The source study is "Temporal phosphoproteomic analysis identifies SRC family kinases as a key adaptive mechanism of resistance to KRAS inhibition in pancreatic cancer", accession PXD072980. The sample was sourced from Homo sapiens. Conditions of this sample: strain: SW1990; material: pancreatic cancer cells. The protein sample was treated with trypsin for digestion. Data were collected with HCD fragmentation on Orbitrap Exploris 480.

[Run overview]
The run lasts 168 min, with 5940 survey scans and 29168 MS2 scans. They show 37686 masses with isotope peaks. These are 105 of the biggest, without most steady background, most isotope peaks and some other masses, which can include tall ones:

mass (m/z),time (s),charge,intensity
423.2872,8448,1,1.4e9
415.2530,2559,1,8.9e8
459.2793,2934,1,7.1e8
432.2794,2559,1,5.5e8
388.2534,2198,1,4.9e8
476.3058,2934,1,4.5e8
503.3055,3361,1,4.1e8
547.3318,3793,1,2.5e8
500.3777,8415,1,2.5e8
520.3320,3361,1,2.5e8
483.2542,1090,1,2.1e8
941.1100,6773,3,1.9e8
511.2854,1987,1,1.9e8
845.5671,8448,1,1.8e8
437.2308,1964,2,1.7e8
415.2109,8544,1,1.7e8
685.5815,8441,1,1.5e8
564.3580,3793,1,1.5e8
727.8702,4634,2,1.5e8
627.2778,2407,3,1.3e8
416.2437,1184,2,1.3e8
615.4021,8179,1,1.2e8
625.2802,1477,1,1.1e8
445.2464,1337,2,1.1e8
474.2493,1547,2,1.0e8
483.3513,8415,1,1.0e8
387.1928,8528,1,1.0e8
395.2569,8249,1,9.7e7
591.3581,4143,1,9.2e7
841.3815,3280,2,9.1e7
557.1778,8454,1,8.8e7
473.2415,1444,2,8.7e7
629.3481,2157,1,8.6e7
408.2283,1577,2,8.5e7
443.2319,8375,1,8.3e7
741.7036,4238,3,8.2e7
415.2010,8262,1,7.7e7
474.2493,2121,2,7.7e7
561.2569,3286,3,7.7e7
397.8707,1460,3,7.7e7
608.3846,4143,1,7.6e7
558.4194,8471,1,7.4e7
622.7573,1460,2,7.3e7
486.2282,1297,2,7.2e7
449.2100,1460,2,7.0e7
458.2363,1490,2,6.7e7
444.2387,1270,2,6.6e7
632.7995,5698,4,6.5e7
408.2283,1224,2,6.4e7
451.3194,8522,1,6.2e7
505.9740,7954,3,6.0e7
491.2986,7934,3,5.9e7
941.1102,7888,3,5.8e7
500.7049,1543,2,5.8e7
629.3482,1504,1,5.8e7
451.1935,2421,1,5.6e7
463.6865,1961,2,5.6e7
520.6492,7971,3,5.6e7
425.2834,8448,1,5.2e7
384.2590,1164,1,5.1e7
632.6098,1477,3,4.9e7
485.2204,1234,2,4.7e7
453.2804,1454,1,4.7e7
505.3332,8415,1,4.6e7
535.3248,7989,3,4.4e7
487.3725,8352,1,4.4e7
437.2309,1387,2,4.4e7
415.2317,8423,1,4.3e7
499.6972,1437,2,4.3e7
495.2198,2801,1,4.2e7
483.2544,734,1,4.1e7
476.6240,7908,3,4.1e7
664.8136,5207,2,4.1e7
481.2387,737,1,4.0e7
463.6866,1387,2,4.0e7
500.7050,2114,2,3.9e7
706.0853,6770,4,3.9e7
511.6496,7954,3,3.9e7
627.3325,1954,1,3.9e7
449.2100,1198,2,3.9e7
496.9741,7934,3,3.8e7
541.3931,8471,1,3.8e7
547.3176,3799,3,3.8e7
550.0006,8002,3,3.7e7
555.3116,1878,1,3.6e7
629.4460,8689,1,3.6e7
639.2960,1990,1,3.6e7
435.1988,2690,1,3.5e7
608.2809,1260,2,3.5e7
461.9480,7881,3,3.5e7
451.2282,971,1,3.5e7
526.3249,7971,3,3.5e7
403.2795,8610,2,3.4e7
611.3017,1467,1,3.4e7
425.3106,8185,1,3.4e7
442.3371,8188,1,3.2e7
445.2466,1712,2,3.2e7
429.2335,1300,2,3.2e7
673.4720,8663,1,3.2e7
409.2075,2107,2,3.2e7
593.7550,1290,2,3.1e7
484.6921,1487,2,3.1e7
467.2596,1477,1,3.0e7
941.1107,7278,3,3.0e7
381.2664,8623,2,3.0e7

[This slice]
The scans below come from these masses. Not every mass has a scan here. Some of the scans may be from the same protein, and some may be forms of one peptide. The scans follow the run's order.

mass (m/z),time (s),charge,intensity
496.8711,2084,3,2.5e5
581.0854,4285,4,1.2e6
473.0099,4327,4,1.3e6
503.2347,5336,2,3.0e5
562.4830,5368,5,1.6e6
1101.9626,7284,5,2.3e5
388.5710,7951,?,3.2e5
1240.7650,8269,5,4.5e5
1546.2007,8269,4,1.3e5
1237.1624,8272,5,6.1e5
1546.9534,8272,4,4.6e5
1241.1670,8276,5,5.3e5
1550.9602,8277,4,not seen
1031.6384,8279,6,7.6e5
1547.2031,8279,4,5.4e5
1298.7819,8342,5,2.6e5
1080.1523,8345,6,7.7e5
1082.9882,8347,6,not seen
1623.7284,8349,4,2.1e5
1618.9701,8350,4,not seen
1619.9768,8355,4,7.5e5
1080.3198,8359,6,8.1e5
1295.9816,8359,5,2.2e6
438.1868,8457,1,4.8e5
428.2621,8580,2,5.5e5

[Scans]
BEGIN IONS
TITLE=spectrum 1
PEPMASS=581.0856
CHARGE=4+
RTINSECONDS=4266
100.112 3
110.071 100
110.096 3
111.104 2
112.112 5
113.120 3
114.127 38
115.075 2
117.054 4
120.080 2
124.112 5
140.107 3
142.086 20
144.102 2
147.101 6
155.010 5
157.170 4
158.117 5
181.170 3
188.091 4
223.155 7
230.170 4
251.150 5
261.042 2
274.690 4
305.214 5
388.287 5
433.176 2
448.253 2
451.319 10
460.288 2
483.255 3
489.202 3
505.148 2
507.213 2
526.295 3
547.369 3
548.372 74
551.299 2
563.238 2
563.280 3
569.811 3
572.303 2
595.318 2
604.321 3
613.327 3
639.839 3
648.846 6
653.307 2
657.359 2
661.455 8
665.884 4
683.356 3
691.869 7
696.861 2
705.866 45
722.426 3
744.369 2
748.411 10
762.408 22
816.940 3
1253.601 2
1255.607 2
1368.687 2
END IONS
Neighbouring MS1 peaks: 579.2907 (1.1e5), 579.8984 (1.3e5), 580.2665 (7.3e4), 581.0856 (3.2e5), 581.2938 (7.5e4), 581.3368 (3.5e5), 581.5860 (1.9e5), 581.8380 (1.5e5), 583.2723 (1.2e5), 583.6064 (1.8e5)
Peak labels: y1 +K(+304.21) at 451.319 | y2 +P at 548.372 | y2(2+) at 274.690 | y3 +L at 661.455 | b3(2+) +(+304.21)-K(+304.21)Y(+79.97)A at 526.295 | b4(2+) +S at 569.811 | b5(2+) +S at 613.327 | b6(2+) +A at 648.846 | b7(2+) +N at 705.866 | b8(2+) +L at 762.408 | b5-H2O(2+) at 604.321 | b6-H2O(2+) at 639.839 | b7-H2O(2+) at 696.861 | internal-LH-CO at 223.155 | internal-LH at 251.150 | imm. H at 110.071 | whole tag at 305.214
Potential peptides:
* (+304.21)-K(+304.21)Y(+79.97)ASSANLHLPK(+304.21) 99%
Protein: Alpha-1-antiproteinase (SERPINA1, P34955, Bos taurus), a common contaminant

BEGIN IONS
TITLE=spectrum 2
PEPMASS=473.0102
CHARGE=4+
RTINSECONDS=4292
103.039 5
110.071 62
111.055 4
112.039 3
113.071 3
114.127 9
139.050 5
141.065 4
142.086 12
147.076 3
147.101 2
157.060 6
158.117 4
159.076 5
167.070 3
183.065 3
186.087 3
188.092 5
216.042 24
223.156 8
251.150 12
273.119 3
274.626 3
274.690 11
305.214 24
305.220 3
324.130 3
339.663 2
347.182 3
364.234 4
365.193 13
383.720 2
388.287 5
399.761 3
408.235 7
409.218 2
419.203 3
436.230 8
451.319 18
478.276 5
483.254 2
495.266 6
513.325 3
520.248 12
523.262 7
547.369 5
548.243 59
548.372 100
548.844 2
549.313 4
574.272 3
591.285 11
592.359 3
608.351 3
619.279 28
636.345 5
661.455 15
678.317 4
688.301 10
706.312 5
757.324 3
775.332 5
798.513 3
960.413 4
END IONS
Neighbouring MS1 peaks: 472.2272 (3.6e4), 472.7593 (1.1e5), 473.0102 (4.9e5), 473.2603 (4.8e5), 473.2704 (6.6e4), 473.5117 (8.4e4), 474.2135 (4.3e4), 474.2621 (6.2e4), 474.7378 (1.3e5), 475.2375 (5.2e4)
Compared with scan 1, the neutral mass is about 432.30 Da lighter. The peaks in common include scan 1's y1, y2, y2(2+) and y3.
Peak labels: y1 +K(+304.21) at 451.319 | y2 +P at 548.372 | y2(2+) at 274.690 | y3 +L at 661.455 | y4 +H at 798.513 | y4(2+) at 399.761 | y6(2+) +NL at 513.325 | y7(2+) +A at 548.844 | y8(2+) +S at 592.359 | b1 +(+304.21)-Y(+79.97) at 548.243 | b2 +A at 619.279 | b3 +S at 706.312 | b3-H2O at 688.301 | b4-H2O at 775.332 | b6-H2O at 960.413 | a1 at 520.248 | a2 at 591.285 | a3 at 678.317 | internal-AS-H2O at 141.065 | internal-AS at 159.076 | internal-AN at 186.087 | internal-LH-CO at 223.156 | internal-LH at 251.150 | internal-SAN at 273.119 | internal-LHL at 364.234 | internal-NLH at 365.193 | internal-ANLH at 436.230 | internal-NLHL at 478.276 | imm. H at 110.071 | imm. Y(ph) at 216.042 | whole tag at 305.214
Potential peptides:
* (+304.21)-Y(+79.97)ASSANLHLPK(+304.21) 99%
Protein: Alpha-1-antiproteinase (SERPINA1, P34955, Bos taurus), a common contaminant

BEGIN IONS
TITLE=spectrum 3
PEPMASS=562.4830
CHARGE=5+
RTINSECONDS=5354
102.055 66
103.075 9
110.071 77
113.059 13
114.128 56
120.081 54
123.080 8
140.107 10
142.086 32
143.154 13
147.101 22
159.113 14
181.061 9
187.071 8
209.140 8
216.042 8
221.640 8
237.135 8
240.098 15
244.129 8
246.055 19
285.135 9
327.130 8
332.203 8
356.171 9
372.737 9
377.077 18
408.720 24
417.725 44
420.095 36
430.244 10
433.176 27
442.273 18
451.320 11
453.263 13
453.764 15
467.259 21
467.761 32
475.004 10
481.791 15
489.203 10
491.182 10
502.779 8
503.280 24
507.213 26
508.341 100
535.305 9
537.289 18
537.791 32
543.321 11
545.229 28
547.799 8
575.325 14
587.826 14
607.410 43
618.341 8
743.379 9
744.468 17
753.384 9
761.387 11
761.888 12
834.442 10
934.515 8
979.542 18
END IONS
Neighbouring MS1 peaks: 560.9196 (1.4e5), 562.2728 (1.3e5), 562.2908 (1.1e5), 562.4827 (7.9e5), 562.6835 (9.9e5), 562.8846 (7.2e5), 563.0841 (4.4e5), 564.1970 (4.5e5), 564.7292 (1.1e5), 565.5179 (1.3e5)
Peak labels: y1 +K(+304.21) at 451.320 | y2 +G at 508.341 | y3 +V at 607.410 | y4 +H at 744.468 | y4(2+) at 372.737 | y6(2+) +AF at 481.791 | y9(2+) +SGE at 618.341 | b1 +(+304.21)-H at 442.273 | b1(2+) at 221.640 | b2 +T at 543.321 | b5 +FSG at 834.442 | b5(2+) at 417.725 | b6(2+) +V at 467.259 | b7(2+) +A at 502.779 | b5-H2O(2+) at 408.720 | b8-H3PO4(2+) at 537.289 | internal-GE at 187.071 | internal-HV-CO at 209.140 | internal-HV at 237.135 | internal-SGV at 244.129 | internal-FH at 285.135 | internal-AFH at 356.171 | imm. E at 102.055 | imm. H at 110.071 | imm. F at 120.081
Potential peptides:
* (+304.21)-HTFSGVAS(+79.97)VESSSGEAFHVGK(+304.21) 90%
Protein: Alpha-2-HS-glycoprotein (AHSG, P12763, Bos taurus), a common contaminant

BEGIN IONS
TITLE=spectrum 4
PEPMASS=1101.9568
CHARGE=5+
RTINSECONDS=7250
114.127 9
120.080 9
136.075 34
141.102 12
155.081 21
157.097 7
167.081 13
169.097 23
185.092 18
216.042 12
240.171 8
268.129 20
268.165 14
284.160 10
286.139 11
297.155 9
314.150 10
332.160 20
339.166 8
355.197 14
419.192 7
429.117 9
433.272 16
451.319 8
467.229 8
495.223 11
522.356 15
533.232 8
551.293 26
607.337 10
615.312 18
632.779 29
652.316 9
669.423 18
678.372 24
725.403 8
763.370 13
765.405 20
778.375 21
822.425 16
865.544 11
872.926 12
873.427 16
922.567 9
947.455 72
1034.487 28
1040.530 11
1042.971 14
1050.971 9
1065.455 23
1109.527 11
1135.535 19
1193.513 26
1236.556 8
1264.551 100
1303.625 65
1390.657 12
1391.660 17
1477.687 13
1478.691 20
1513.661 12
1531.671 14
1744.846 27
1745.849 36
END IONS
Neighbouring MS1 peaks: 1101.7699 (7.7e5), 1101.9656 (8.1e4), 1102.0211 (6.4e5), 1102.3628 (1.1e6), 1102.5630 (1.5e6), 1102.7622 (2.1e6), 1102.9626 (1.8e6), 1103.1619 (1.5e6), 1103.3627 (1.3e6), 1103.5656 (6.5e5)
Peak labels: y7 at 1303.625 | y7(2+) at 652.316 | imm. F at 120.080 | imm. Y at 136.075
Potential peptides:
* (+304.21)-C(+57.02)SGSIC(+57.02)YGTIAVIVFFLIGFM(+15.99)IGYLGYC(+57.02)K(+304.21)GVEPK(+304.21)T(+79.97)EC(+57.02)ER isolated at M+2 20%
* (+304.21)-C(+57.02)SGSIC(+57.02)YGTIAVIVFFLIGFM(+15.99)IGY(+79.97)LGYC(+57.02)K(+304.21)GVEPK(+304.21)TEC(+57.02)ER isolated at M+2 10%
* (+304.21)-C(+57.02)SGSIC(+57.02)YGTIAVIVFFLIGFM(+15.99)IGYLGY(+79.97)C(+57.02)K(+304.21)GVEPK(+304.21)TEC(+57.02)ER isolated at M+2 10%
* (+304.21)-C(+57.02)SGSIC(+57.02)Y(+79.97)GTIAVIVFFLIGFM(+15.99)IGYLGYC(+57.02)K(+304.21)GVEPK(+304.21)TEC(+57.02)ER isolated at M+2 10%
* something unlisted 50%
These differ only in where the modification sits.
Protein: Transferrin receptor protein 1 (TFRC, P02786), if the peptide is right

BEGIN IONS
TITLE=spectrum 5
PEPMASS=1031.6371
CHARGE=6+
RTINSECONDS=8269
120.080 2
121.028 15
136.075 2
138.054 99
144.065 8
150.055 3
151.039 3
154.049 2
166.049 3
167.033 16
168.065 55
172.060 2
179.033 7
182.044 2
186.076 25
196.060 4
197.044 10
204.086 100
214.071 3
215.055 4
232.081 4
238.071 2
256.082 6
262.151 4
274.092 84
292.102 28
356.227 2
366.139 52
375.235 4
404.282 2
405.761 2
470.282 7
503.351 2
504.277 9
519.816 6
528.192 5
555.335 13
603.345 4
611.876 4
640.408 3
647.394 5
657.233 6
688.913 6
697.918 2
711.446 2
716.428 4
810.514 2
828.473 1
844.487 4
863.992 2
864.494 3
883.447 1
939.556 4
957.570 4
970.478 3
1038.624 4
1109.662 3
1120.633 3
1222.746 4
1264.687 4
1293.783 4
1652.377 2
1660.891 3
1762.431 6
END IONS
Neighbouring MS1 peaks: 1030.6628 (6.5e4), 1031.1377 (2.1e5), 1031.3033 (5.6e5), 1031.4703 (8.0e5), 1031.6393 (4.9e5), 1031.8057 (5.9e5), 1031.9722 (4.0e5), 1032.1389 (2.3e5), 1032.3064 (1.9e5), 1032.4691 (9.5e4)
Peak labels: y2 +SR at 262.151 | y3 +I at 375.235 | y4 +E at 504.277 | y5 +V at 603.345 | y6 +L at 716.428 | y7 +Q at 844.487 | y8 +L at 957.570 | y9 +Y at 1120.633 | y11 +GS at 1264.687 | b1 +(+304.21)-V at 404.282 | b2 +V at 503.351 | b3 +H at 640.408 | b4 +A at 711.446 | b4(2+) at 356.227 | b5 +V at 810.514 | b5(2+) at 405.761 | b6 +E at 939.556 | b6(2+) at 470.282 | b7 +V at 1038.624 | b7(2+) at 519.816 | b8 +A at 1109.662 | b8(2+) at 555.335 | b9 +L at 1222.746 | b9(2+) at 611.876 | b10 +A at 1293.783 | b10(2+) at 647.394 | b11(2+) +T at 697.918 | b13(2+) +FN at 828.473 | b14(2+) +A at 863.992 | b11-H2O(2+) at 688.913 | oxonium HexNAc fragment at 138.054 | oxonium HexNAc fragment at 144.065 | oxonium HexNAc-2H2O at 168.065 | oxonium HexNAc-H2O at 186.076 | oxonium HexNAc at 204.086 | oxonium HexHexNAc at 366.139 | oxonium Hex2HexNAc at 528.192 | Y0(2+) at 1660.891 | Y1(2+) at 1762.431 | imm. F at 120.080 | imm. Y at 136.075 | b14(2+) 13C at 864.494
Potential peptides:
* (+304.21)-VVHAVEVALATFNAESNGSYLQLVEISR with an N-glycan of about 2864 Da, composition not settled 90%
Protein: Alpha-2-HS-glycoprotein (AHSG, P12763, Bos taurus), a common contaminant

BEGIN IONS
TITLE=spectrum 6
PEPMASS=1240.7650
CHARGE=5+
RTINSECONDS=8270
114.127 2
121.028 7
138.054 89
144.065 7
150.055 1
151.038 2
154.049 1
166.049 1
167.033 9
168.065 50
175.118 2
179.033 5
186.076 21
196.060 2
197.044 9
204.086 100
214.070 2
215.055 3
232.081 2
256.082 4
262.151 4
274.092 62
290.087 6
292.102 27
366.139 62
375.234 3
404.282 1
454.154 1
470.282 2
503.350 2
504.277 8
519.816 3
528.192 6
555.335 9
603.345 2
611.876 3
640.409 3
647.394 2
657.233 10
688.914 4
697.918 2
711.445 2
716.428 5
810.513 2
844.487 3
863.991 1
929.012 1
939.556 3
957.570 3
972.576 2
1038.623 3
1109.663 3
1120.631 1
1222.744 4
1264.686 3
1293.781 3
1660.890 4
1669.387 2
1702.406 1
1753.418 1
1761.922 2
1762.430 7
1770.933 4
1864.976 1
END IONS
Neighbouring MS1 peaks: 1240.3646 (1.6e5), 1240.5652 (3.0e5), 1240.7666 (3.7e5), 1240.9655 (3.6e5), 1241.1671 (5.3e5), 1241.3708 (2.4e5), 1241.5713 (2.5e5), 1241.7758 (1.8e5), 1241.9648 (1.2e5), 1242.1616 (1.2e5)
Peak labels: y1 +R at 175.118 | y2 +S at 262.151 | y3 +I at 375.234 | y4 +E at 504.277 | y5 +V at 603.345 | y6 +L at 716.428 | y7 +Q at 844.487 | y8 +L at 957.570 | y9 +Y at 1120.631 | y11 +GS at 1264.686 | b1 +(+304.21)-V at 404.282 | b2 +V at 503.350 | b3 +H at 640.409 | b4 +A at 711.445 | b5 +V at 810.513 | b6 +E at 939.556 | b6(2+) at 470.282 | b7 +V at 1038.623 | b7(2+) at 519.816 | b8 +A at 1109.663 | b8(2+) at 555.335 | b9 +L at 1222.744 | b9(2+) at 611.876 | b10 +A at 1293.781 | b10(2+) at 647.394 | b11(2+) +T at 697.918 | b14(2+) +FNA at 863.991 | b11-H2O(2+) at 688.914 | oxonium HexNAc fragment at 138.054 | oxonium HexNAc fragment at 144.065 | oxonium HexNAc-2H2O at 168.065 | oxonium HexNAc-H2O at 186.076 | oxonium HexNAc at 204.086 | oxonium NeuAc-H2O at 274.092 | oxonium NeuAc at 292.102 | oxonium HexHexNAc at 366.139 | oxonium Hex2HexNAc at 528.192 | oxonium HexHexNAcNeuAc at 657.233 | Y0(2+) at 1660.890 | Y1(2+) at 1762.430
Potential peptides:
* (+304.21)-VVHAVEVALATFNAESNGSYLQLVEISR carrying about 2879 Da of N-glycan of unsettled composition 90%
Protein: Alpha-2-HS-glycoprotein (AHSG, P12763, Bos taurus), a common contaminant

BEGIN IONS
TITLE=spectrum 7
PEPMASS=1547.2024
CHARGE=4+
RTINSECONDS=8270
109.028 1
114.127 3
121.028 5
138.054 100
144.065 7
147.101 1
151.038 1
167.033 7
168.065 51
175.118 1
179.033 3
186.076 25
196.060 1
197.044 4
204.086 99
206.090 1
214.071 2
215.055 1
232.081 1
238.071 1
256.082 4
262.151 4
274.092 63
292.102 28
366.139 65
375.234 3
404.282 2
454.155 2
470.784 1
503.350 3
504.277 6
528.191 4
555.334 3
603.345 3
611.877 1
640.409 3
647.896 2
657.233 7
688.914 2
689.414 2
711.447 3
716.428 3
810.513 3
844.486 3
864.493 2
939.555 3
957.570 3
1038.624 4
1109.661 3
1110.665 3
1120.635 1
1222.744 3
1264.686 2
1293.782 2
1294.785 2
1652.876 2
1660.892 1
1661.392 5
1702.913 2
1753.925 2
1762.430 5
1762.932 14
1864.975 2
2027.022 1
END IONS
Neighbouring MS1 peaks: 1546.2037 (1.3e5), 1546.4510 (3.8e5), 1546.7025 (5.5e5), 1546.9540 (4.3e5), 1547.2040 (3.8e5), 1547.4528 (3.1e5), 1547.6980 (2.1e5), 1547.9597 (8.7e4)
Peak labels: y1 +R at 175.118 | y2 +S at 262.151 | y3 +I at 375.234 | y4 +E at 504.277 | y5 +V at 603.345 | y6 +L at 716.428 | y7 +Q at 844.486 | y8 +L at 957.570 | y9 +Y at 1120.635 | y11 +GS at 1264.686 | b1 +(+304.21)-V at 404.282 | b2 +V at 503.350 | b3 +H at 640.409 | b4 +A at 711.447 | b5 +V at 810.513 | b6 +E at 939.555 | b7 +V at 1038.624 | b8 +A at 1109.661 | b8(2+) at 555.334 | b9 +L at 1222.744 | b9(2+) at 611.877 | b10 +A at 1293.782 | b11-H2O(2+) at 688.914 | oxonium HexNAc fragment at 138.054 | oxonium HexNAc fragment at 144.065 | oxonium HexNAc-2H2O at 168.065 | oxonium HexNAc-H2O at 186.076 | oxonium HexNAc at 204.086 | oxonium HexHexNAc at 366.139 | oxonium Hex2HexNAc at 528.191 | Y0(2+) at 1660.892 | Y1(2+) at 1762.430 | b11-H2O(2+) 13C at 689.414 | b8 13C at 1110.665 | b10 13C at 1294.785 | Y0(2+) 13C at 1661.392 | Y1(2+) 13C at 1762.932
Potential peptides:
* (+304.21)-VVHAVEVALATFNAESNGSYLQLVEISR plus an N-glycan near 2864 Da; its composition is open, taking the precursor as the M+1 isotope peak 90%
Protein: Alpha-2-HS-glycoprotein (AHSG, P12763, Bos taurus), a common contaminant

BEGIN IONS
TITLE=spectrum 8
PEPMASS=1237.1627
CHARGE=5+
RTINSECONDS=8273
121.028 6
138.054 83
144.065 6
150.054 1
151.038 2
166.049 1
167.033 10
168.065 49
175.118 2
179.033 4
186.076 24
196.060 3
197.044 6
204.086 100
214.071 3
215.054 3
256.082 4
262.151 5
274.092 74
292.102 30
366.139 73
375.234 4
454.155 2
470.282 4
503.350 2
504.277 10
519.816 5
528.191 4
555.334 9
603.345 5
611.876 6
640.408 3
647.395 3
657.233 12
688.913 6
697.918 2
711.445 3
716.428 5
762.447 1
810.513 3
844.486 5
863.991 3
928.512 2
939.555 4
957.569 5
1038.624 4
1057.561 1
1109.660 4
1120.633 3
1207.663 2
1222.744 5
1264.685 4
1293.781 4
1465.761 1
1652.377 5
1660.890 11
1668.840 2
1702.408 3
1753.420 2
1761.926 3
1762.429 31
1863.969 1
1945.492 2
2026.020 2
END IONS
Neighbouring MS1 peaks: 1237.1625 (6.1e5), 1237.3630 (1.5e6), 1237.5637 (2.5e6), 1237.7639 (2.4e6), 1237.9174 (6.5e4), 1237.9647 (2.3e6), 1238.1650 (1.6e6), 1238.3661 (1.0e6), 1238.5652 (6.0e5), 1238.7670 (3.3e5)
Peak labels: y1 +R at 175.118 | y2 +S at 262.151 | y3 +I at 375.234 | y4 +E at 504.277 | y5 +V at 603.345 | y6 +L at 716.428 | y7 +Q at 844.486 | y8 +L at 957.569 | y9 +Y at 1120.633 | y10 +S at 1207.663 | y11 +G at 1264.685 | y13 +SN at 1465.761 | b2 +(+304.21)-VV at 503.350 | b3 +H at 640.408 | b4 +A at 711.445 | b5 +V at 810.513 | b6 +E at 939.555 | b6(2+) at 470.282 | b7 +V at 1038.624 | b7(2+) at 519.816 | b8 +A at 1109.660 | b8(2+) at 555.334 | b9 +L at 1222.744 | b9(2+) at 611.876 | b10 +A at 1293.781 | b10(2+) at 647.395 | b11(2+) +T at 697.918 | b14(2+) +FNA at 863.991 | b15(2+) +E at 928.512 | b18(2+) +SNG at 1057.561 | b11-H2O(2+) at 688.913 | b12-H2O(2+) at 762.447 | oxonium HexNAc fragment at 138.054 | oxonium HexNAc fragment at 144.065 | oxonium HexNAc-2H2O at 168.065 | oxonium HexNAc-H2O at 186.076 | oxonium HexNAc at 204.086 | oxonium NeuAc-H2O at 274.092 | oxonium NeuAc at 292.102 | oxonium HexHexNAc at 366.139 | oxonium Hex2HexNAc at 528.191 | oxonium HexHexNAcNeuAc at 657.233 | Y0(2+) at 1660.890 | Y1(2+) at 1762.429 | Y2(2+) at 1863.969 | Y4(2+) at 2026.020
Potential peptides:
* (+304.21)-VVHAVEVALATFNAESN(+2861.00)GSYLQLVEISR 90%
Protein: Alpha-2-HS-glycoprotein (AHSG, P12763, Bos taurus), a common contaminant

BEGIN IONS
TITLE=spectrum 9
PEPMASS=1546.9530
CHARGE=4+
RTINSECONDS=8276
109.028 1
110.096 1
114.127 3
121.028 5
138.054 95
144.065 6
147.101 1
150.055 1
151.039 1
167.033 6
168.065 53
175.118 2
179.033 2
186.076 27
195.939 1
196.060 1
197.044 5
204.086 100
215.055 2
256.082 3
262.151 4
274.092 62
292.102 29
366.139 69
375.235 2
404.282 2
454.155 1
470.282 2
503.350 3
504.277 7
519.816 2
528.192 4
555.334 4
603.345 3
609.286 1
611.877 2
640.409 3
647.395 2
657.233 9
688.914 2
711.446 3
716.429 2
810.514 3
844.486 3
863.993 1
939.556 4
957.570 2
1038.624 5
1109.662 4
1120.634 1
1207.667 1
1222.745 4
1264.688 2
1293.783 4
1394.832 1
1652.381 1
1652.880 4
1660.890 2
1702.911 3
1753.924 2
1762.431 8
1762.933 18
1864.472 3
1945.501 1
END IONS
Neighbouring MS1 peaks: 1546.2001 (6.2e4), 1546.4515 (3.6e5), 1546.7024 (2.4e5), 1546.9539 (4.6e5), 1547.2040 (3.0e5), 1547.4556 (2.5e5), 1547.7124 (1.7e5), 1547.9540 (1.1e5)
Peak labels: y1 +R at 175.118 | y2 +S at 262.151 | y3 +I at 375.235 | y4 +E at 504.277 | y5 +V at 603.345 | y6 +L at 716.429 | y7 +Q at 844.486 | y8 +L at 957.570 | y9 +Y at 1120.634 | y10 +S at 1207.667 | y11 +G at 1264.688 | b1 +(+304.21)-V at 404.282 | b2 +V at 503.350 | b3 +H at 640.409 | b4 +A at 711.446 | b5 +V at 810.514 | b6 +E at 939.556 | b6(2+) at 470.282 | b7 +V at 1038.624 | b7(2+) at 519.816 | b8 +A at 1109.662 | b8(2+) at 555.334 | b9 +L at 1222.745 | b9(2+) at 611.877 | b10 +A at 1293.783 | b10(2+) at 647.395 | b11 +T at 1394.832 | b14(2+) +FNA at 863.993 | b11-H2O(2+) at 688.914 | oxonium HexNAc fragment at 138.054 | oxonium HexNAc fragment at 144.065 | oxonium HexNAc-2H2O at 168.065 | oxonium HexNAc-H2O at 186.076 | oxonium HexNAc at 204.086 | oxonium HexHexNAc at 366.139 | oxonium Hex2HexNAc at 528.192 | Y0(2+) at 1660.890 | Y1(2+) at 1762.431 | Y1(2+) 13C at 1762.933
Potential peptides:
* (+304.21)-VVHAVEVALATFNAESNGSYLQLVEISR carrying about 2864 Da of N-glycan of unsettled composition 90%
Protein: Alpha-2-HS-glycoprotein (AHSG, P12763, Bos taurus), a common contaminant

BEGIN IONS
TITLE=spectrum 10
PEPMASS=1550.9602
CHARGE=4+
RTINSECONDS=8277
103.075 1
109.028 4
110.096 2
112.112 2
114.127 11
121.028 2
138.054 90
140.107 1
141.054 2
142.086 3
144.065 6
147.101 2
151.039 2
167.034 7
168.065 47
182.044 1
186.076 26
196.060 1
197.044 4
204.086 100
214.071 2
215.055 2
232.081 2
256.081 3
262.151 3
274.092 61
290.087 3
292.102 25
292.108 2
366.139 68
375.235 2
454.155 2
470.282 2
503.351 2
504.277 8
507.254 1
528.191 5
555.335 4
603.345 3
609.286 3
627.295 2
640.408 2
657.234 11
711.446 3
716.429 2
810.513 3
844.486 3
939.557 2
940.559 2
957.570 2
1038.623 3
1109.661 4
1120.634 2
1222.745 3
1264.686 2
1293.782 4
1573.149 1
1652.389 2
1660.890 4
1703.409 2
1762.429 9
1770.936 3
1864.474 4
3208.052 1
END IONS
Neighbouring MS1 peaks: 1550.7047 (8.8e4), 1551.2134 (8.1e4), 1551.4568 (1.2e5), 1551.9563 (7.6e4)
Peak labels: y2 +SR at 262.151 | y3 +I at 375.235 | y4 +E at 504.277 | y5 +V at 603.345 | y6 +L at 716.429 | y7 +Q at 844.486 | y8 +L at 957.570 | y9 +Y at 1120.634 | y11 +GS at 1264.686 | b2 +(+304.21)-VV at 503.351 | b3 +H at 640.408 | b4 +A at 711.446 | b5 +V at 810.513 | b6 +E at 939.557 | b6(2+) at 470.282 | b7 +V at 1038.623 | b8 +A at 1109.661 | b8(2+) at 555.335 | b9 +L at 1222.745 | b10 +A at 1293.782 | oxonium HexNAc fragment at 138.054 | oxonium HexNAc fragment at 144.065 | oxonium HexNAc-2H2O at 168.065 | oxonium HexNAc-H2O at 186.076 | oxonium HexNAc at 204.086 | oxonium HexHexNAc at 366.139 | oxonium Hex2HexNAc at 528.191 | Y0(2+) at 1660.890 | Y1(2+) at 1762.429
Potential peptides:
* (+304.21)-VVHAVEVALATFNAESNGSYLQLVEISR with an N-glycan of about 2880 Da, composition not settled 90%
Protein: Alpha-2-HS-glycoprotein (AHSG, P12763, Bos taurus), a common contaminant

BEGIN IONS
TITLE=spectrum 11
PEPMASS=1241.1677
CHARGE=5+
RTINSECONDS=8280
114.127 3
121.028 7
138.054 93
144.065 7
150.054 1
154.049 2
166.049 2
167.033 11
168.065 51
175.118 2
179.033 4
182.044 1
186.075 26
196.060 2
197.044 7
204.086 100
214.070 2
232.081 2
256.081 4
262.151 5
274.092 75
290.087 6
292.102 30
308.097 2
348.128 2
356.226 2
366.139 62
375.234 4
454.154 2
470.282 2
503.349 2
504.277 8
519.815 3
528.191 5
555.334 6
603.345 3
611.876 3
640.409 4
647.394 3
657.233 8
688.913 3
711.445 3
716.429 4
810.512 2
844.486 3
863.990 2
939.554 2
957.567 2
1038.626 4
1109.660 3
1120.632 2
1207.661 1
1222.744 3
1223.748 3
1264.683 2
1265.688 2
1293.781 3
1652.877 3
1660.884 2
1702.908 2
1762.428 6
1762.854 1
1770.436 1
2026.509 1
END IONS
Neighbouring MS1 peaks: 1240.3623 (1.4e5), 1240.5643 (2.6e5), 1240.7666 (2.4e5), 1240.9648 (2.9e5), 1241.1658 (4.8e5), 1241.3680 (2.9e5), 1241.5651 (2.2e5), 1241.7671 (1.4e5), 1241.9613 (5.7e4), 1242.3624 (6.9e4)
Peak labels: y1 +R at 175.118 | y2 +S at 262.151 | y3 +I at 375.234 | y4 +E at 504.277 | y5 +V at 603.345 | y6 +L at 716.429 | y7 +Q at 844.486 | y8 +L at 957.567 | y9 +Y at 1120.632 | y10 +S at 1207.661 | y11 +G at 1264.683 | b2 +(+304.21)-VV at 503.349 | b3 +H at 640.409 | b4 +A at 711.445 | b4(2+) at 356.226 | b5 +V at 810.512 | b6 +E at 939.554 | b6(2+) at 470.282 | b7 +V at 1038.626 | b7(2+) at 519.815 | b8 +A at 1109.660 | b8(2+) at 555.334 | b9 +L at 1222.744 | b9(2+) at 611.876 | b10 +A at 1293.781 | b10(2+) at 647.394 | b14(2+) at 863.990 | y16-NH3 at 1762.854 | b11-H2O(2+) at 688.913 | oxonium HexNAc fragment at 138.054 | oxonium HexNAc fragment at 144.065 | oxonium HexNAc-2H2O at 168.065 | oxonium HexNAc-H2O at 186.075 | oxonium HexNAc at 204.086 | oxonium HexHexNAc at 366.139 | oxonium Hex2HexNAc at 528.191 | Y0(2+) at 1660.884 | Y1(2+) at 1762.428 | b9 13C at 1223.748 | y11 13C at 1265.688
Potential peptides:
* (+304.21)-VVHAVEVALATFNAESNGSYLQLVEISR with an N-glycan of about 2880 Da, composition not settled, taking the precursor as the M+1 isotope peak 90%
Protein: Alpha-2-HS-glycoprotein (AHSG, P12763, Bos taurus), a common contaminant

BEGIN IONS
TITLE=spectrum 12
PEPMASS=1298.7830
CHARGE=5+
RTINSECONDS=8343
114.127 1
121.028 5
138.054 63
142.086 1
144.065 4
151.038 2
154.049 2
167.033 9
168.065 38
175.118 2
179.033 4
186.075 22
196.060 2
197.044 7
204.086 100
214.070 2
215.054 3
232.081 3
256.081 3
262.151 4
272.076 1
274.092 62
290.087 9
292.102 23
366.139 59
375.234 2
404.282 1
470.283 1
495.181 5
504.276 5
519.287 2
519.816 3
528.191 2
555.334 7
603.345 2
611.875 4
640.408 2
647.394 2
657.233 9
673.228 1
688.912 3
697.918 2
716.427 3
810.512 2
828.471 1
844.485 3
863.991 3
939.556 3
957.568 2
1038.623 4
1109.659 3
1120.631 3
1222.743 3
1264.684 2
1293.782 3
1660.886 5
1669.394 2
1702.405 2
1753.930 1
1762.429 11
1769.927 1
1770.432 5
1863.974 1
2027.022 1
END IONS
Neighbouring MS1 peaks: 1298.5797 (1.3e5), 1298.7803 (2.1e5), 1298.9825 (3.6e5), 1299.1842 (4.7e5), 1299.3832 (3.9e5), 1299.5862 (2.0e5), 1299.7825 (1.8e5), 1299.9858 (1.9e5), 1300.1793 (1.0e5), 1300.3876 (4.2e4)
Peak labels: y1 +R at 175.118 | y2 +S at 262.151 | y3 +I at 375.234 | y4 +E at 504.276 | y5 +V at 603.345 | y6 +L at 716.427 | y7 +Q at 844.485 | y8 +L at 957.568 | y9 +Y at 1120.631 | y11 +GS at 1264.684 | b1 +(+304.21)-V at 404.282 | b3 +VH at 640.408 | b5 +AV at 810.512 | b6 +E at 939.556 | b6(2+) at 470.283 | b7 +V at 1038.623 | b7(2+) at 519.816 | b8 +A at 1109.659 | b8(2+) at 555.334 | b9 +L at 1222.743 | b9(2+) at 611.875 | b10 +A at 1293.782 | b10(2+) at 647.394 | b11(2+) +T at 697.918 | b13(2+) +FN at 828.471 | b14(2+) +A at 863.991 | b11-H2O(2+) at 688.912 | oxonium HexNAc fragment at 138.054 | oxonium HexNAc fragment at 144.065 | oxonium HexNAc-2H2O at 168.065 | oxonium HexNAc-H2O at 186.075 | oxonium HexNAc at 204.086 | oxonium NeuAc-H2O at 274.092 | oxonium NeuAc at 292.102 | oxonium HexHexNAc at 366.139 | oxonium Hex2HexNAc at 528.191 | oxonium HexHexNAcNeuAc at 657.233 | Y0(2+) at 1660.886 | Y1(2+) at 1762.429 | Y2(2+) at 1863.974
Potential peptides:
* (+304.21)-VVHAVEVALATFNAESNGSYLQLVEISR plus an N-glycan near 3169 Da; its composition is open 90%
Protein: Alpha-2-HS-glycoprotein (AHSG, P12763, Bos taurus), a common contaminant

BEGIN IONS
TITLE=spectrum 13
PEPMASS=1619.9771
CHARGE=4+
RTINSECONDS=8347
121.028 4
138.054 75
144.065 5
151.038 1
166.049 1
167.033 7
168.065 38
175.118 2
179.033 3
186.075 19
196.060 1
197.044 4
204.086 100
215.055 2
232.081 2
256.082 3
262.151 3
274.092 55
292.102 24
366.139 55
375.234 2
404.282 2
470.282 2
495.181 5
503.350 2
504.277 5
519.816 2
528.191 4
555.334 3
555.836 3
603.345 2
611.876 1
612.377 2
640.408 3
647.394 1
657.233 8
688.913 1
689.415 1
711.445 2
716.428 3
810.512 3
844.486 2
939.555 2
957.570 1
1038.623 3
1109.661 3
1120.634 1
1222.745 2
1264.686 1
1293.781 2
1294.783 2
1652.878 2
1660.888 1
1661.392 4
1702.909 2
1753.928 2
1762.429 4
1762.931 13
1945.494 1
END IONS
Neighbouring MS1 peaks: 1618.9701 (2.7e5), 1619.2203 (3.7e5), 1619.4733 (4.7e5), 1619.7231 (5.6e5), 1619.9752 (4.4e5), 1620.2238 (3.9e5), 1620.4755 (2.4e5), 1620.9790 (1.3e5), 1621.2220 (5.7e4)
Peak labels: y1 +R at 175.118 | y2 +S at 262.151 | y3 +I at 375.234 | y4 +E at 504.277 | y5 +V at 603.345 | y6 +L at 716.428 | y7 +Q at 844.486 | y8 +L at 957.570 | y9 +Y at 1120.634 | y11 +GS at 1264.686 | b1 +(+304.21)-V at 404.282 | b2 +V at 503.350 | b3 +H at 640.408 | b4 +A at 711.445 | b5 +V at 810.512 | b6 +E at 939.555 | b6(2+) at 470.282 | b7 +V at 1038.623 | b7(2+) at 519.816 | b8 +A at 1109.661 | b8(2+) at 555.334 | b9 +L at 1222.745 | b9(2+) at 611.876 | b10 +A at 1293.781 | b10(2+) at 647.394 | b11-H2O(2+) at 688.913 | oxonium HexNAc fragment at 138.054 | oxonium HexNAc fragment at 144.065 | oxonium HexNAc-2H2O at 168.065 | oxonium HexNAc-H2O at 186.075 | oxonium HexNAc at 204.086 | oxonium HexHexNAc at 366.139 | oxonium Hex2HexNAc at 528.191 | Y0(2+) at 1660.888 | Y1(2+) at 1762.429 | b8(2+) 13C at 555.836 | b9(2+) 13C at 612.377 | b11-H2O(2+) 13C at 689.415 | b10 13C at 1294.783 | Y0(2+) 13C at 1661.392 | Y1(2+) 13C at 1762.931
Potential peptides:
* (+304.21)-VVHAVEVALATFNAESNGSYLQLVEISR with an N-glycan of about 3156 Da, composition not settled 90%
Protein: Alpha-2-HS-glycoprotein (AHSG, P12763, Bos taurus), a common contaminant

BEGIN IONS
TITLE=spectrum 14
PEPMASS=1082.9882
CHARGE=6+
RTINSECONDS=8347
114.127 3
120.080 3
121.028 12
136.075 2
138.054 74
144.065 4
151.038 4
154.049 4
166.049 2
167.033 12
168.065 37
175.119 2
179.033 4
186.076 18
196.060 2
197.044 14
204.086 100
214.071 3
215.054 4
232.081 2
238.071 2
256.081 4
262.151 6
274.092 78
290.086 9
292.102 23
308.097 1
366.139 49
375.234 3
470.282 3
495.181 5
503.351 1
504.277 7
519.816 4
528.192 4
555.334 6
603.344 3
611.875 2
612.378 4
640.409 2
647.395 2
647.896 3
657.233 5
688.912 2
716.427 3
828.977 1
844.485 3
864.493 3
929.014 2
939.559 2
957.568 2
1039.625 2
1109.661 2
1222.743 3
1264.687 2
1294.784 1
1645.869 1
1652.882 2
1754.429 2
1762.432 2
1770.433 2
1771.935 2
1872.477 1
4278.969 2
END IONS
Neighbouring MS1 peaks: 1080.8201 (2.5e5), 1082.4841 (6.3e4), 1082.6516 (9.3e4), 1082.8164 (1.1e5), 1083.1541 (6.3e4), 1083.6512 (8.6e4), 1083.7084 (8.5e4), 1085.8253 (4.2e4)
Peak labels: -
Potential peptides: no reliable match

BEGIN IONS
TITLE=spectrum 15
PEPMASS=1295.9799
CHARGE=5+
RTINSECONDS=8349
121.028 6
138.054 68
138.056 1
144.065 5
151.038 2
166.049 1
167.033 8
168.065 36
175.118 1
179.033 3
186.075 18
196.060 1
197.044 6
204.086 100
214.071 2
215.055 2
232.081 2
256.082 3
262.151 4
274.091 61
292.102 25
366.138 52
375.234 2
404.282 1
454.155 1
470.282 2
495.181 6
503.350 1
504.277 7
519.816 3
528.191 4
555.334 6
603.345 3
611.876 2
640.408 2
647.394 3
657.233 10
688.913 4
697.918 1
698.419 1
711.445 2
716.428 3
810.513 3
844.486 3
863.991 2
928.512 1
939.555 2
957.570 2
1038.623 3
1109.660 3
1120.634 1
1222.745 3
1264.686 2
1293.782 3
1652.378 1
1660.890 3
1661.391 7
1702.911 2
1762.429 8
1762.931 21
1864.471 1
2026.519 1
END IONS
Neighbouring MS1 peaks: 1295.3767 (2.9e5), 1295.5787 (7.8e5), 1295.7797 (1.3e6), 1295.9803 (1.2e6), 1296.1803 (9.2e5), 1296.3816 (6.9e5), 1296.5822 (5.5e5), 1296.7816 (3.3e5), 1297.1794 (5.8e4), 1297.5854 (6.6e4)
Peak labels: y1 +R at 175.118 | y2 +S at 262.151 | y3 +I at 375.234 | y4 +E at 504.277 | y5 +V at 603.345 | y6 +L at 716.428 | y7 +Q at 844.486 | y8 +L at 957.570 | y9 +Y at 1120.634 | y11 +GS at 1264.686 | b1 +(+304.21)-V at 404.282 | b2 +V at 503.350 | b3 +H at 640.408 | b4 +A at 711.445 | b5 +V at 810.513 | b6 +E at 939.555 | b6(2+) at 470.282 | b7 +V at 1038.623 | b7(2+) at 519.816 | b8 +A at 1109.660 | b8(2+) at 555.334 | b9 +L at 1222.745 | b9(2+) at 611.876 | b10 +A at 1293.782 | b10(2+) at 647.394 | b11(2+) +T at 697.918 | b14(2+) +FNA at 863.991 | b15(2+) +E at 928.512 | y6-H2O at 698.419 | b11-H2O(2+) at 688.913 | oxonium HexNAc fragment at 138.054 | oxonium HexNAc fragment at 144.065 | oxonium HexNAc-2H2O at 168.065 | oxonium HexNAc-H2O at 186.075 | oxonium HexNAc at 204.086 | oxonium NeuAc-H2O at 274.091 | oxonium NeuAc at 292.102 | oxonium HexHexNAc at 366.138 | oxonium Hex2HexNAc at 528.191 | oxonium HexHexNAcNeuAc at 657.233 | Y0(2+) at 1660.890 | Y1(2+) at 1762.429 | Y0(2+) 13C at 1661.391 | Y1(2+) 13C at 1762.931
Potential peptides:
* (+304.21)-VVHAVEVALATFNAESNGSYLQLVEISR carrying about 3155 Da of N-glycan of unsettled composition 90%
Protein: Alpha-2-HS-glycoprotein (AHSG, P12763, Bos taurus), a common contaminant

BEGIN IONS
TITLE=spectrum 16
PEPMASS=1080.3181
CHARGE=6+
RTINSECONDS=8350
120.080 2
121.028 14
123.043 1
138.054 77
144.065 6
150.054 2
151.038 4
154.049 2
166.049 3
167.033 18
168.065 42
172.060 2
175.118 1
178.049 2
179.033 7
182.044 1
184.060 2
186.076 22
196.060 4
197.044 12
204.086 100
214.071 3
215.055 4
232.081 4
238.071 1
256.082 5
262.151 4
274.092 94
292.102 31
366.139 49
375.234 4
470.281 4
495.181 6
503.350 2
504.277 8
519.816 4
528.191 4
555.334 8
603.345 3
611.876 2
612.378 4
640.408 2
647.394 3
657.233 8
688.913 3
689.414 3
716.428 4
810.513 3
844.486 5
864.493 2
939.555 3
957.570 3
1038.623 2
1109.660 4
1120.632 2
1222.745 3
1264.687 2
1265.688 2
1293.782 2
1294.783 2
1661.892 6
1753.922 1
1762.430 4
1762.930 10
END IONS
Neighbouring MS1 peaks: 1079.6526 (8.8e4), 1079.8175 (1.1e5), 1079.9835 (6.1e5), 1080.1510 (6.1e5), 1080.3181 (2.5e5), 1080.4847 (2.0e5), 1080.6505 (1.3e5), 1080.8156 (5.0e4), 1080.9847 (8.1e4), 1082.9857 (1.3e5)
Peak labels: -
Potential peptides: no reliable match

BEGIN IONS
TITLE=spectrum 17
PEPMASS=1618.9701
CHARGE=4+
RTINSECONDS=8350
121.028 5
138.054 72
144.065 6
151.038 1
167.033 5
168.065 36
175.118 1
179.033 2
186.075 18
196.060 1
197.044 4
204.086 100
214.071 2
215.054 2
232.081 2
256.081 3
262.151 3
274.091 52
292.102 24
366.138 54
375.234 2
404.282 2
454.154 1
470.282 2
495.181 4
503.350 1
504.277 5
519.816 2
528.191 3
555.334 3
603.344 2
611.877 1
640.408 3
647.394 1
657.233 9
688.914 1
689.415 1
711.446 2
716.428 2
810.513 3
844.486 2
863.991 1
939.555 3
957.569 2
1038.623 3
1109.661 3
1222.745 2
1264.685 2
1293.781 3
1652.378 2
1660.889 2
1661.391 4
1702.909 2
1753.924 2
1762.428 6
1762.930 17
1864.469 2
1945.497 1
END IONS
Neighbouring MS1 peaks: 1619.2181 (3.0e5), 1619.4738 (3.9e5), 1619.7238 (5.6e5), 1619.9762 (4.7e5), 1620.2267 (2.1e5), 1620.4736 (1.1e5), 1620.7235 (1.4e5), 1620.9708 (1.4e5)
Peak labels: y1 +R at 175.118 | y2 +S at 262.151 | y3 +I at 375.234 | y4 +E at 504.277 | y5 +V at 603.344 | y6 +L at 716.428 | y7 +Q at 844.486 | y8 +L at 957.569 | y11 +GSY at 1264.685 | b1 +(+304.21)-V at 404.282 | b2 +V at 503.350 | b3 +H at 640.408 | b4 +A at 711.446 | b5 +V at 810.513 | b6 +E at 939.555 | b6(2+) at 470.282 | b7 +V at 1038.623 | b7(2+) at 519.816 | b8 +A at 1109.661 | b8(2+) at 555.334 | b9 +L at 1222.745 | b9(2+) at 611.877 | b10 +A at 1293.781 | b10(2+) at 647.394 | b14(2+) at 863.991 | b11-H2O(2+) at 688.914 | oxonium HexNAc fragment at 138.054 | oxonium HexNAc fragment at 144.065 | oxonium HexNAc-2H2O at 168.065 | oxonium HexNAc-H2O at 186.075 | oxonium HexNAc at 204.086 | oxonium NeuAc-H2O at 274.091 | oxonium NeuAc at 292.102 | oxonium HexHexNAc at 366.138 | oxonium Hex2HexNAc at 528.191 | oxonium HexHexNAcNeuAc at 657.233 | Y0(2+) at 1660.889 | Y1(2+) at 1762.428 | b11-H2O(2+) 13C at 689.415 | Y0(2+) 13C at 1661.391 | Y1(2+) 13C at 1762.930
Potential peptides:
* (+304.21)-VVHAVEVALATFNAESN(+3152.10)GSYLQLVEISR 90%
Protein: Alpha-2-HS-glycoprotein (AHSG, P12763, Bos taurus), a common contaminant

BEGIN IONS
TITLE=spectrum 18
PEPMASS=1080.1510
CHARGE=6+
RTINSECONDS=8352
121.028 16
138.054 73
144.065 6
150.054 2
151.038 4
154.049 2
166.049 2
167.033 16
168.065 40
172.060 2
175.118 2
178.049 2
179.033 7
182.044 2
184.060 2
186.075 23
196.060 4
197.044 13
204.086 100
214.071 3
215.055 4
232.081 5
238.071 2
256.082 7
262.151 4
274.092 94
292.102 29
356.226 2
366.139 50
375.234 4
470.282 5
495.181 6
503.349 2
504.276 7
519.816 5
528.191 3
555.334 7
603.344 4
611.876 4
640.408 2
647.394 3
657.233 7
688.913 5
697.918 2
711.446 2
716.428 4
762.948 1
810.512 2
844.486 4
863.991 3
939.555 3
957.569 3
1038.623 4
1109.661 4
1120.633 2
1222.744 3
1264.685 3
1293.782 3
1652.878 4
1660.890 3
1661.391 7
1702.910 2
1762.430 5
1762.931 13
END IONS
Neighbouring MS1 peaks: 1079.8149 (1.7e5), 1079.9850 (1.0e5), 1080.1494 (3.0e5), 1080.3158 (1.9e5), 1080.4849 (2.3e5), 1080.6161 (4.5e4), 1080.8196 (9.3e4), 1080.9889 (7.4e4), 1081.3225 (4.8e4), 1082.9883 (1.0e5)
Peak labels: y1 +R at 175.118 | y2 +S at 262.151 | y3 +I at 375.234 | y4 +E at 504.276 | y5 +V at 603.344 | y6 +L at 716.428 | y7 +Q at 844.486 | y8 +L at 957.569 | y9 +Y at 1120.633 | y11 +GS at 1264.685 | b2 +(+304.21)-VV at 503.349 | b3 +H at 640.408 | b4 +A at 711.446 | b4(2+) at 356.226 | b5 +V at 810.512 | b6 +E at 939.555 | b6(2+) at 470.282 | b7 +V at 1038.623 | b7(2+) at 519.816 | b8 +A at 1109.661 | b8(2+) at 555.334 | b9 +L at 1222.744 | b9(2+) at 611.876 | b10 +A at 1293.782 | b10(2+) at 647.394 | b11(2+) +T at 697.918 | b14(2+) +FNA at 863.991 | b11-H2O(2+) at 688.913 | oxonium HexNAc fragment at 138.054 | oxonium HexNAc fragment at 144.065 | oxonium HexNAc-2H2O at 168.065 | oxonium HexNAc-H2O at 186.075 | oxonium HexNAc at 204.086 | oxonium NeuAc-H2O at 274.092 | oxonium NeuAc at 292.102 | oxonium HexHexNAc at 366.139 | oxonium Hex2HexNAc at 528.191 | oxonium HexHexNAcNeuAc at 657.233 | Y0(2+) at 1660.890 | Y1(2+) at 1762.430 | Y0(2+) 13C at 1661.391 | Y1(2+) 13C at 1762.931
Potential peptides:
* (+304.21)-VVHAVEVALATFNAESNGSYLQLVEISR, glycosylated (about 3155 Da of glycan, composition uncertain) 90%
Protein: Alpha-2-HS-glycoprotein (AHSG, P12763, Bos taurus), a common contaminant

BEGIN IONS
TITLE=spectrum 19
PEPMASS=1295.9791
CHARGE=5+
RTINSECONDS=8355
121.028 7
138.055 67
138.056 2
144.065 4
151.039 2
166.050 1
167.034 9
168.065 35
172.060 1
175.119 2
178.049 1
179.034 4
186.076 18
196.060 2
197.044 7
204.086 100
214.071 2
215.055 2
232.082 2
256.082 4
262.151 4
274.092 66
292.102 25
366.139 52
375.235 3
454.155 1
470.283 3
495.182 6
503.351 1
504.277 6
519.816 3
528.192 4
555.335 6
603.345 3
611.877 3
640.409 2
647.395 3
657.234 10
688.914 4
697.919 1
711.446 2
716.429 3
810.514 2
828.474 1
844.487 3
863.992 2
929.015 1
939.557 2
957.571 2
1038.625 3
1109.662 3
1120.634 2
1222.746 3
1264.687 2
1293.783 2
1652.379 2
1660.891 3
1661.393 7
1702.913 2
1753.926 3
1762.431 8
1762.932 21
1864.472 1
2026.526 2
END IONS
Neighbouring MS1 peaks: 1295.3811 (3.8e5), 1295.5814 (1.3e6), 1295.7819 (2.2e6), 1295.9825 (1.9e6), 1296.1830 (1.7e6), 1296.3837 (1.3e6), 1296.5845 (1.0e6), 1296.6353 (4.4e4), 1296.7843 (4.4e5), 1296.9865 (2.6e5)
Peak labels: y1 +R at 175.119 | y2 +S at 262.151 | y3 +I at 375.235 | y4 +E at 504.277 | y5 +V at 603.345 | y6 +L at 716.429 | y7 +Q at 844.487 | y8 +L at 957.571 | y9 +Y at 1120.634 | y11 +GS at 1264.687 | b2 +(+304.21)-VV at 503.351 | b3 +H at 640.409 | b4 +A at 711.446 | b5 +V at 810.514 | b6 +E at 939.557 | b6(2+) at 470.283 | b7 +V at 1038.625 | b7(2+) at 519.816 | b8 +A at 1109.662 | b8(2+) at 555.335 | b9 +L at 1222.746 | b9(2+) at 611.877 | b10 +A at 1293.783 | b10(2+) at 647.395 | b11(2+) +T at 697.919 | b13(2+) +FN at 828.474 | b14(2+) +A at 863.992 | b11-H2O(2+) at 688.914 | oxonium HexNAc fragment at 138.055 | oxonium HexNAc fragment at 144.065 | oxonium HexNAc-2H2O at 168.065 | oxonium HexNAc-H2O at 186.076 | oxonium HexNAc at 204.086 | oxonium NeuAc-H2O at 274.092 | oxonium NeuAc at 292.102 | oxonium HexHexNAc at 366.139 | oxonium Hex2HexNAc at 528.192 | oxonium HexHexNAcNeuAc at 657.234 | Y0(2+) at 1660.891 | Y1(2+) at 1762.431 | Y0(2+) 13C at 1661.393 | Y1(2+) 13C at 1762.932
Potential peptides:
* (+304.21)-VVHAVEVALATFNAESNGSYLQLVEISR plus an N-glycan near 3155 Da; its composition is open 90%
Protein: Alpha-2-HS-glycoprotein (AHSG, P12763, Bos taurus), a common contaminant

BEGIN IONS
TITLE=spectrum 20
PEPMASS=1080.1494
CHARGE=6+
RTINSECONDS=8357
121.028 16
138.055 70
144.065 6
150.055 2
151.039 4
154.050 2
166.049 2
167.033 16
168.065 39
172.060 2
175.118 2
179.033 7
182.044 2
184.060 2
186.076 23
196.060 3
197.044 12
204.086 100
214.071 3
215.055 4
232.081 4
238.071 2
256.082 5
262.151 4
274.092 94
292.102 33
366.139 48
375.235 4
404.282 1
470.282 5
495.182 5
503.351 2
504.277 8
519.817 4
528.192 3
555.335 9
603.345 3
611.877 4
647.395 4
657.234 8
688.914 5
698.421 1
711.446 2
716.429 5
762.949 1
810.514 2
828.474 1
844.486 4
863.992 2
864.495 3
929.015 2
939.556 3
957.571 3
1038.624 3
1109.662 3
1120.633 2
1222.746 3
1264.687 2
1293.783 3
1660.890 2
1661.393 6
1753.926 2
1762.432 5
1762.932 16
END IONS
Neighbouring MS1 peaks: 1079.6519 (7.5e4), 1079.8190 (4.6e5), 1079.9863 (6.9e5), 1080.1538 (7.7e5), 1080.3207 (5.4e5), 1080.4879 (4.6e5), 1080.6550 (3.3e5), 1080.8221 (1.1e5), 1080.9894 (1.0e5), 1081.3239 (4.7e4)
Peak labels: y1 +R at 175.118 | y2 +S at 262.151 | y3 +I at 375.235 | y4 +E at 504.277 | y5 +V at 603.345 | y6 +L at 716.429 | y7 +Q at 844.486 | y8 +L at 957.571 | y9 +Y at 1120.633 | y11 +GS at 1264.687 | b1 +(+304.21)-V at 404.282 | b2 +V at 503.351 | b4 +HA at 711.446 | b5 +V at 810.514 | b6 +E at 939.556 | b6(2+) at 470.282 | b7 +V at 1038.624 | b7(2+) at 519.817 | b8 +A at 1109.662 | b8(2+) at 555.335 | b9 +L at 1222.746 | b9(2+) at 611.877 | b10 +A at 1293.783 | b10(2+) at 647.395 | b13(2+) +TFN at 828.474 | b14(2+) +A at 863.992 | y6-H2O at 698.421 | b11-H2O(2+) at 688.914 | oxonium HexNAc fragment at 138.055 | oxonium HexNAc fragment at 144.065 | oxonium HexNAc-2H2O at 168.065 | oxonium HexNAc-H2O at 186.076 | oxonium HexNAc at 204.086 | oxonium NeuAc-H2O at 274.092 | oxonium NeuAc at 292.102 | oxonium HexHexNAc at 366.139 | oxonium Hex2HexNAc at 528.192 | oxonium HexHexNAcNeuAc at 657.234 | Y0(2+) at 1660.890 | Y1(2+) at 1762.432 | b14(2+) 13C at 864.495 | Y0(2+) 13C at 1661.393 | Y1(2+) 13C at 1762.932
Potential peptides:
* (+304.21)-VVHAVEVALATFNAESNGSYLQLVEISR with an N-glycan of about 3155 Da, composition not settled 90%
Protein: Alpha-2-HS-glycoprotein (AHSG, P12763, Bos taurus), a common contaminant

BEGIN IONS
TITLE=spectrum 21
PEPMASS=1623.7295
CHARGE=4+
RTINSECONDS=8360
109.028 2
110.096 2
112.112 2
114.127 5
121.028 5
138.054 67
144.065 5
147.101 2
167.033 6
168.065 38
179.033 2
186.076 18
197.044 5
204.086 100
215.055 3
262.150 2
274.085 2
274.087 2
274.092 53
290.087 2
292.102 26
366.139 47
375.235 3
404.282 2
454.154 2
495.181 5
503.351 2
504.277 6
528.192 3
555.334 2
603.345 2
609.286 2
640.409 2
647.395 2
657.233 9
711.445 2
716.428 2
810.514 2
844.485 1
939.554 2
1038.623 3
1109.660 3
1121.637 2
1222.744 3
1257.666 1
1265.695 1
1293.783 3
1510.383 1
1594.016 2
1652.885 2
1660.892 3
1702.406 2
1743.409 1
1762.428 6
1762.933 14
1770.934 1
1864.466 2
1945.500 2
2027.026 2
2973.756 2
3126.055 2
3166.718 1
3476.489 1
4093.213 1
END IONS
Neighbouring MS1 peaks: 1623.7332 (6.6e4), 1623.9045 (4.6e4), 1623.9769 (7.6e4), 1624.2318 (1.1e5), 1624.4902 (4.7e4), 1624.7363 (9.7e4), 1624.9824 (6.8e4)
Peak labels: y2 +SR at 262.150 | y3 +I at 375.235 | y4 +E at 504.277 | y5 +V at 603.345 | y6 +L at 716.428 | y7 +Q at 844.485 | b1 +(+304.21)-V at 404.282 | b2 +V at 503.351 | b3 +H at 640.409 | b4 +A at 711.445 | b5 +V at 810.514 | b6 +E at 939.554 | b7 +V at 1038.623 | b8 +A at 1109.660 | b8(2+) at 555.334 | b9 +L at 1222.744 | b10 +A at 1293.783 | b10(2+) at 647.395 | oxonium HexNAc fragment at 138.054 | oxonium HexNAc fragment at 144.065 | oxonium HexNAc-2H2O at 168.065 | oxonium HexNAc-H2O at 186.076 | oxonium HexNAc at 204.086 | oxonium NeuAc-H2O at 274.092 | oxonium NeuAc at 292.102 | oxonium HexHexNAc at 366.139 | oxonium Hex2HexNAc at 528.192 | oxonium HexHexNAcNeuAc at 657.233 | Y0(2+) at 1660.892 | Y1(2+) at 1762.428 | Y1(2+) 13C at 1762.933
Potential peptides:
* (+304.21)-VVHAVEVALATFNAESNGSYLQLVEISR, glycosylated (about 3171 Da of glycan, composition uncertain) 90%
Protein: Alpha-2-HS-glycoprotein (AHSG, P12763, Bos taurus), a common contaminant

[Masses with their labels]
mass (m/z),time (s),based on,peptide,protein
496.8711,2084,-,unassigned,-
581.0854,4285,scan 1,(+304.21)-K(+304.21)Y(+79.97)ASSANLHLPK(+304.21),"SERPINA1 of Bos taurus, a contaminant"
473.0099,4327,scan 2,(+304.21)-Y(+79.97)ASSANLHLPK(+304.21),"SERPINA1 of Bos taurus, a contaminant"
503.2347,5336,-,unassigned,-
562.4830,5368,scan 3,(+304.21)-HTFSGVAS(+79.97)VESSSGEAFHVGK(+304.21),"AHSG of Bos taurus, a contaminant"
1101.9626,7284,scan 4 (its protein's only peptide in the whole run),(+304.21)-C(+57.02)SGSIC(+57.02)YGTIAVIVFFLIGFM(+15.99)IGYLGYC(+57.02)K(+304.21)GVEPK(+304.21)T(+79.97)EC(+57.02)ER isolated at M+2 (only a guess),"TFRC, if the peptide is right (rests on one peptide)"
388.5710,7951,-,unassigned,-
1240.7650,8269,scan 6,(+304.21)-VVHAVEVALATFNAESNGSYLQLVEISR plus an N-glycan near 2879 Da; its composition is open,"AHSG of Bos taurus, a contaminant"
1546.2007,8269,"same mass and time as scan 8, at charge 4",(+304.21)-VVHAVEVALATFNAESN(+2861.00)GSYLQLVEISR,"AHSG of Bos taurus, a contaminant"
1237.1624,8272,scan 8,(+304.21)-VVHAVEVALATFNAESN(+2861.00)GSYLQLVEISR,"AHSG of Bos taurus, a contaminant"
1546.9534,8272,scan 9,(+304.21)-VVHAVEVALATFNAESNGSYLQLVEISR plus an N-glycan near 2864 Da; its composition is open,"AHSG of Bos taurus, a contaminant"
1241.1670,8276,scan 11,"(+304.21)-VVHAVEVALATFNAESNGSYLQLVEISR plus an N-glycan near 2880 Da; its composition is open, taking the precursor as the M+1 isotope peak","AHSG of Bos taurus, a contaminant"
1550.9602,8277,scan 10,"(+304.21)-VVHAVEVALATFNAESNGSYLQLVEISR, glycosylated (about 2880 Da of glycan, composition uncertain)","AHSG of Bos taurus, a contaminant"
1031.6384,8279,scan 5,(+304.21)-VVHAVEVALATFNAESNGSYLQLVEISR carrying about 2864 Da of N-glycan of unsettled composition,"AHSG of Bos taurus, a contaminant"
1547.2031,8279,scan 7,"(+304.21)-VVHAVEVALATFNAESNGSYLQLVEISR plus an N-glycan near 2864 Da; its composition is open, taking the precursor as the M+1 isotope peak","AHSG of Bos taurus, a contaminant"
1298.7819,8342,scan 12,(+304.21)-VVHAVEVALATFNAESNGSYLQLVEISR carrying about 3169 Da of N-glycan of unsettled composition,"AHSG of Bos taurus, a contaminant"
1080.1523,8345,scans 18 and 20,"(+304.21)-VVHAVEVALATFNAESNGSYLQLVEISR, glycosylated (about 3155 Da of glycan, composition uncertain)","AHSG of Bos taurus, a contaminant"
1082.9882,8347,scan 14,unassigned,-
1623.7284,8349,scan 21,(+304.21)-VVHAVEVALATFNAESNGSYLQLVEISR carrying about 3171 Da of N-glycan of unsettled composition,"AHSG of Bos taurus, a contaminant"
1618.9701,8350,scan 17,(+304.21)-VVHAVEVALATFNAESN(+3152.10)GSYLQLVEISR,"AHSG of Bos taurus, a contaminant"
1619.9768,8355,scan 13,"(+304.21)-VVHAVEVALATFNAESNGSYLQLVEISR with an N-glycan of about 3156 Da, composition not settled","AHSG of Bos taurus, a contaminant"
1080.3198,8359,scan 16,unassigned,-
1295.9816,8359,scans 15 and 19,(+304.21)-VVHAVEVALATFNAESNGSYLQLVEISR carrying about 3155 Da of N-glycan of unsettled composition,"AHSG of Bos taurus, a contaminant"
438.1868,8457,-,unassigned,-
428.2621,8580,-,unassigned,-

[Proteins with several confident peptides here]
- Scans 1 and 2: 2 peptides of Alpha-1-antiproteinase (SERPINA1, P34955, Bos taurus), a common contaminant. These scans cover residues 301-312 of its 416 residues.
- Scans 3, 5, 6, 7, 8, 9, 10, 11, 12, 13, 15, 17, 18, 19, 20 and 21: 2 peptides of Alpha-2-HS-glycoprotein (AHSG, P12763, Bos taurus), a common contaminant. These scans cover residues 160-187 and 313-333 of its 359 residues.